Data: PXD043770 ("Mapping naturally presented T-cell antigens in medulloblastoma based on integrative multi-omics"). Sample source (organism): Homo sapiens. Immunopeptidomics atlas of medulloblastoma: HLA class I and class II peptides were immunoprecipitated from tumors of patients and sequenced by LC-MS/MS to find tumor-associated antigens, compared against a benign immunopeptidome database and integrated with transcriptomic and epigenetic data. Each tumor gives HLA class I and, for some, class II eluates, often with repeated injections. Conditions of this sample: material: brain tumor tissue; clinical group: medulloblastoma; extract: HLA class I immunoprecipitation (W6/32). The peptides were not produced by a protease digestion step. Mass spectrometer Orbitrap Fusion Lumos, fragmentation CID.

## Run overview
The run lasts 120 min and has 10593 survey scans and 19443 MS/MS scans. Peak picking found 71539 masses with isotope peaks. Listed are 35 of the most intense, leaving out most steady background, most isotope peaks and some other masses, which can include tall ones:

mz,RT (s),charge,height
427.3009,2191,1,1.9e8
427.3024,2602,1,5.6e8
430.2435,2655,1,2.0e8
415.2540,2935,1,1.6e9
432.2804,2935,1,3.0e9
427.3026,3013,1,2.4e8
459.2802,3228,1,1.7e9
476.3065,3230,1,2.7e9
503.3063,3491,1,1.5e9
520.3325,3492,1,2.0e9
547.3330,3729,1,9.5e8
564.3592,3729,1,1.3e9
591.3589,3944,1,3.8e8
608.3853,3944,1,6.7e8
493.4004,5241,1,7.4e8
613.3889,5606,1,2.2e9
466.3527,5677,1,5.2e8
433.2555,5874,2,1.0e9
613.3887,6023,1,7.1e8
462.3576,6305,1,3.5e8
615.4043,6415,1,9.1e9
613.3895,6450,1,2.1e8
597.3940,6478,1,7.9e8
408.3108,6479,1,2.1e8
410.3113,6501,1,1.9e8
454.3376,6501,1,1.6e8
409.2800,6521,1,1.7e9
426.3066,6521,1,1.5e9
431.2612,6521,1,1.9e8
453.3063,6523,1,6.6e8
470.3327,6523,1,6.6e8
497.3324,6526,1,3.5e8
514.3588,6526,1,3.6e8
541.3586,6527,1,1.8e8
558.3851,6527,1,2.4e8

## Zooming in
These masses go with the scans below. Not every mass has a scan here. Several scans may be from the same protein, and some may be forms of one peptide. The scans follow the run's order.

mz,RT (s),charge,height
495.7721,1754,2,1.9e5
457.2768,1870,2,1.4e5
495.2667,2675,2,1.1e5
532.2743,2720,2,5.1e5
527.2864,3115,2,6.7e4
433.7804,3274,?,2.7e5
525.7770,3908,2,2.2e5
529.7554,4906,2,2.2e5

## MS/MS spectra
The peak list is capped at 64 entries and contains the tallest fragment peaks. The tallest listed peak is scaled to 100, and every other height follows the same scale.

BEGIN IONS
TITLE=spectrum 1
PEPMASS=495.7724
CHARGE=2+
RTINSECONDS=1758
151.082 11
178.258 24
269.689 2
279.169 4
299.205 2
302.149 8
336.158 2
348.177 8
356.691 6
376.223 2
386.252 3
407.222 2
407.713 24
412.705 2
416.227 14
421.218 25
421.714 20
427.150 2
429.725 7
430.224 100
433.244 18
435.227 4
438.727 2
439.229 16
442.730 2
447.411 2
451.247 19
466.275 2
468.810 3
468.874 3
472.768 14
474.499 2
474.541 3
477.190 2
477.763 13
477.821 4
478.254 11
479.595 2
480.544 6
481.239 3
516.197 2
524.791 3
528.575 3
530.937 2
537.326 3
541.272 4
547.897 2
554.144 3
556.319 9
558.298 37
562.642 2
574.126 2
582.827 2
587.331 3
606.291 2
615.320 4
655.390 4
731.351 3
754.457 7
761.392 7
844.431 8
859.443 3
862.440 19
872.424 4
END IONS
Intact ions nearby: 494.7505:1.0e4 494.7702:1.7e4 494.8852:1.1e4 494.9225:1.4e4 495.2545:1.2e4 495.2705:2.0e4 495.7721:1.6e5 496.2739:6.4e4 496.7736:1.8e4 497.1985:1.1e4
Best hit: KTRGDGPFL (confident)
Fragment ions: 279.169 y2, 302.149 internal-GPF, 348.177 b7-NH3++, 356.691 b7++, 376.223 y3, 386.252 b3, 421.218 b8-H2O++, 421.714 b8-NH3++, 430.224 b8++, 433.244 y4, 541.272 b5-NH3, 558.298 b5, 615.320 b6, 761.392 y7, 844.431 y8-H2O, 859.443 b8, 862.440 y8

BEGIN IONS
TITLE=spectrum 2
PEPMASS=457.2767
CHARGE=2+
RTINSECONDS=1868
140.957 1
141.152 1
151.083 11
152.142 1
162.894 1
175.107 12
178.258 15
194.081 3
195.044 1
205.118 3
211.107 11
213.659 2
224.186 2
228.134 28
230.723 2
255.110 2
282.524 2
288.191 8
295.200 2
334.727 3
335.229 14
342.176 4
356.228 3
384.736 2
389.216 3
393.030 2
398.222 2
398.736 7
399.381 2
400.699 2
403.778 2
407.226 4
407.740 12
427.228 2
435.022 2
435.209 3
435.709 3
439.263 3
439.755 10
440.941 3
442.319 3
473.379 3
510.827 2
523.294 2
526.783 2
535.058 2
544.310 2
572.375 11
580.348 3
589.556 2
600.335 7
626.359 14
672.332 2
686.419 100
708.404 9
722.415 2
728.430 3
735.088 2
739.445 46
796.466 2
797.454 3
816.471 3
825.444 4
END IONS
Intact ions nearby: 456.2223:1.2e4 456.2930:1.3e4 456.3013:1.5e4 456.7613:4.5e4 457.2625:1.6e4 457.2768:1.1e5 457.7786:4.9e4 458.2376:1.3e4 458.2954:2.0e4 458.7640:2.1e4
Best hit: VQNGKVIGV (confident)
Fragment ions: 175.107 y2, 211.107 b2-NH3, 228.134 b2, 288.191 y3, 342.176 b3, 398.736 b8++, 407.740 y8++, 572.375 y6, 626.359 b6, 686.419 y7, 722.415 b7-NH3, 739.445 b7, 796.466 b8, 797.454 y8-NH3
Probable second peptide in the scan: PSKGPLQSV, 2+, precursor 456.76. Ions: 205.118 y2, 580.348 b6, 600.335 y6, 708.404 b7, 728.430 y7

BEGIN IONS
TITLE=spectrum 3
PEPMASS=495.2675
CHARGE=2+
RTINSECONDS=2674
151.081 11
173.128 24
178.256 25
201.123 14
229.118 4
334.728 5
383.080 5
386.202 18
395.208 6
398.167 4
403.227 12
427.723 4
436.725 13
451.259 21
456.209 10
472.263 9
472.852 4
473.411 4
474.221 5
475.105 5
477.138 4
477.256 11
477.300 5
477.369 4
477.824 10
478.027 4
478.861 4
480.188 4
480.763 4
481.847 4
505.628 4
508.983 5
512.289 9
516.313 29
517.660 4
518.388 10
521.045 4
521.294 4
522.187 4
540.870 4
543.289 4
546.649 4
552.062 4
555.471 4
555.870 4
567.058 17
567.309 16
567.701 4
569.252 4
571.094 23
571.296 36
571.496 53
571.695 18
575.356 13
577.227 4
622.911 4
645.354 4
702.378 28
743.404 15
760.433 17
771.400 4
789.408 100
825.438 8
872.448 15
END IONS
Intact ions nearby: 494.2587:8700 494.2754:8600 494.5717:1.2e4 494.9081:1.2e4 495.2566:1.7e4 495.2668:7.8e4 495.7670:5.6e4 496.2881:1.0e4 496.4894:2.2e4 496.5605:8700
Best hit: SLSGELREV (confident)
Fragment ions: 173.128 a2, 201.123 b2, 229.118 y2-H2O, 386.202 y3-NH3, 395.208 y7++, 403.227 y3, 427.723 b8-H2O++, 436.725 b8++, 456.209 b5-H2O, 474.221 b5, 516.313 y4, 645.354 y5, 702.378 y6, 743.404 b7, 771.400 y7-H2O, 789.408 y7, 872.448 b8

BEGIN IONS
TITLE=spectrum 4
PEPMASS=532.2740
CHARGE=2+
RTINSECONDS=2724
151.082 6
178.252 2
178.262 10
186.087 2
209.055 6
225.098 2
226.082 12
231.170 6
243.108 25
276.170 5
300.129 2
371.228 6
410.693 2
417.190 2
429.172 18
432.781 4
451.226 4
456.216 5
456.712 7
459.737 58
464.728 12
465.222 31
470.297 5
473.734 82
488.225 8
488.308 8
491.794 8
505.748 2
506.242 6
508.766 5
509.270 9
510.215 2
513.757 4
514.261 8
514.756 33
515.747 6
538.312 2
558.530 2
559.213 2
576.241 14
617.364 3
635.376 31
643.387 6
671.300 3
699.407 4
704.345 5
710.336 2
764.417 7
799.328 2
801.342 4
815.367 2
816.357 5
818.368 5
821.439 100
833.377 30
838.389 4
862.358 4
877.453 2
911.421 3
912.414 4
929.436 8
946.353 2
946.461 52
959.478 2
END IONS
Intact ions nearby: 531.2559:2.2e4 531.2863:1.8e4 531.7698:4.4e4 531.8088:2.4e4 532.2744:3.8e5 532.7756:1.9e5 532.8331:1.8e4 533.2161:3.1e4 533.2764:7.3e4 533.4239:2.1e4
Best hit: NQGEFKELV (confident)
Fragment ions: 186.087 internal-QG, 225.098 b2-H2O, 226.082 b2-NH3, 231.170 y2, 243.108 b2, 276.170 internal-FK, 300.129 b3, 371.228 internal-KEL, 417.190 b7++, 429.172 b4, 464.728 b8-H2O++, 465.222 b8-NH3++, 470.297 y4-H2O, 473.734 b8++, 488.308 y4, 559.213 b5-NH3, 576.241 b5, 617.364 y5-H2O, 635.376 y5, 764.417 y6, 815.367 b7-H2O, 816.357 b7-NH3, 821.439 y7, 833.377 b7, 929.436 b8-NH3, 946.461 b8

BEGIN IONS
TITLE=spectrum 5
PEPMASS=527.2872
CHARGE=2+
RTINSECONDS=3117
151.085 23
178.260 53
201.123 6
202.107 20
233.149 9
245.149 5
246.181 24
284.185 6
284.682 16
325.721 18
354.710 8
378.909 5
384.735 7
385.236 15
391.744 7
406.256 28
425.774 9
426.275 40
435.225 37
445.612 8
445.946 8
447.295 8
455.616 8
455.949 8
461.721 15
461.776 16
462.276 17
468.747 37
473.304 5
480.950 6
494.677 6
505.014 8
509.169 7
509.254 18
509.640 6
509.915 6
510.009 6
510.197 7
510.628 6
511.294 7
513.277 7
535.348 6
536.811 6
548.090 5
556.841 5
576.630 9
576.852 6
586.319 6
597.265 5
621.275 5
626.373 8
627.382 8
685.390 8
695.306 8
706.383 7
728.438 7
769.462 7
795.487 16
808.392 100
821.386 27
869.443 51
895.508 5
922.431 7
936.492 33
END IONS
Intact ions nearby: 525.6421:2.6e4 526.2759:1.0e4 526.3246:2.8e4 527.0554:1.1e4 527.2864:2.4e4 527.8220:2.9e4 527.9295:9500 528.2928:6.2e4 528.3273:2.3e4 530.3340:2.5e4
Best hit: ALYAM[Oxidation]EIKV (probable)
Fragment ions: 246.181 y2, 435.225 y7++, 468.747 b8++, 695.306 b6, 706.383 y6, 808.392 b7, 869.443 y7, 936.492 b8

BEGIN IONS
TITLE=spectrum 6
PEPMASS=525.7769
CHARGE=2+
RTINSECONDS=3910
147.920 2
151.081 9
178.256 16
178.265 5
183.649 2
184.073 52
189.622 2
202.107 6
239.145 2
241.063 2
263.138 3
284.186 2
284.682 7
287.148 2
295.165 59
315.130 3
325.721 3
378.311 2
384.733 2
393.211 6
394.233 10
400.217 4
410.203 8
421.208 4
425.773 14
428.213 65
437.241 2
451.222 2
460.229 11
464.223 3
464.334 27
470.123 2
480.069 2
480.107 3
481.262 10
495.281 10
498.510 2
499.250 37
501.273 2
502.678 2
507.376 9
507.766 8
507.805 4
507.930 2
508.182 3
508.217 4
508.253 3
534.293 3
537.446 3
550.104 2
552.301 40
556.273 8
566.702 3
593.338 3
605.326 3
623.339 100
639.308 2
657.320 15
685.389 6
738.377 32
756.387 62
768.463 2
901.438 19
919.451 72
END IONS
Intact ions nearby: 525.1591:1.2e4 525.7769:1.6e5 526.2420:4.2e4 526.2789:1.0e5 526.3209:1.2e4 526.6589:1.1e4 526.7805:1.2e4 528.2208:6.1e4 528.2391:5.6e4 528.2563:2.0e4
Best hit: ALDGAAGTVYL (confident)
Fragment ions: 263.138 internal-VY, 295.165 y2, 315.130 internal-DGAA, 394.233 y3, 400.217 a5, 410.203 b5-H2O, 421.208 internal-GTVY, 428.213 b5, 495.281 y4, 499.250 b6, 534.293 y5-H2O, 552.301 y5, 556.273 b7, 605.326 y6-H2O, 623.339 y6, 639.308 b8-H2O, 657.320 b8, 738.377 b9-H2O, 756.387 b9, 901.438 b10-H2O, 919.451 b10

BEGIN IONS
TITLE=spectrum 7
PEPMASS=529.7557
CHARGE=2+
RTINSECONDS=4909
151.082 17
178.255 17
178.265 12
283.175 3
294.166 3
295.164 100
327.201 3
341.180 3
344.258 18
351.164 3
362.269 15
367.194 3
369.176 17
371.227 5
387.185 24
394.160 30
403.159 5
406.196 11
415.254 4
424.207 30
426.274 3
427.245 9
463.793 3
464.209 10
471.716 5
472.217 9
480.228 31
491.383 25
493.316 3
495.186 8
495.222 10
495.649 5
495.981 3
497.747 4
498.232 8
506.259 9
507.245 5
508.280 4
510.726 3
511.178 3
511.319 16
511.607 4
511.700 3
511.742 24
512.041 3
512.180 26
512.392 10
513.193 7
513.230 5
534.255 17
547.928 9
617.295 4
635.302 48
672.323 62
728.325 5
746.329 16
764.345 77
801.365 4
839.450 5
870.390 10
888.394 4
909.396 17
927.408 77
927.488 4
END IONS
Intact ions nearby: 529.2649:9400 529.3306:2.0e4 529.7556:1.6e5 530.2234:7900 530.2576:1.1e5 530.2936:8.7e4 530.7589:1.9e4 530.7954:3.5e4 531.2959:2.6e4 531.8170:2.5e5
Best hit: GLSEFTEYL (confident)
Fragment ions: 295.164 y2, 369.176 b4-H2O, 387.185 b4, 394.160 internal-TEY, 406.196 y3-H2O, 424.207 y3, 506.259 a5, 507.245 y4-H2O, 534.255 b5, 617.295 b6-H2O, 635.302 b6, 672.323 y5, 746.329 b7-H2O, 764.345 b7, 801.365 y6, 870.390 y7-H2O, 888.394 y7, 909.396 b8-H2O, 927.408 b8

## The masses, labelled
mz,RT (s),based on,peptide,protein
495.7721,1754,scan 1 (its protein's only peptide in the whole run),KTRGDGPFL,ARPIN (rests on one peptide)
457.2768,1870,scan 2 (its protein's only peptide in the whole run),VQNGKVIGV,GDI2 (rests on one peptide)
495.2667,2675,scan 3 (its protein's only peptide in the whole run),SLSGELREV,CCAR1 (rests on one peptide)
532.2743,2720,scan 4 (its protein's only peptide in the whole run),NQGEFKELV,S100A9 (rests on one peptide)
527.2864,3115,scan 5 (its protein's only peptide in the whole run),ALYAM[Oxidation]EIKV,PALMD (rests on one peptide)
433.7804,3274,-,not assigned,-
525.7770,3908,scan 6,ALDGAAGTVYL,PLXND1
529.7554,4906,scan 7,GLSEFTEYL,MAP1B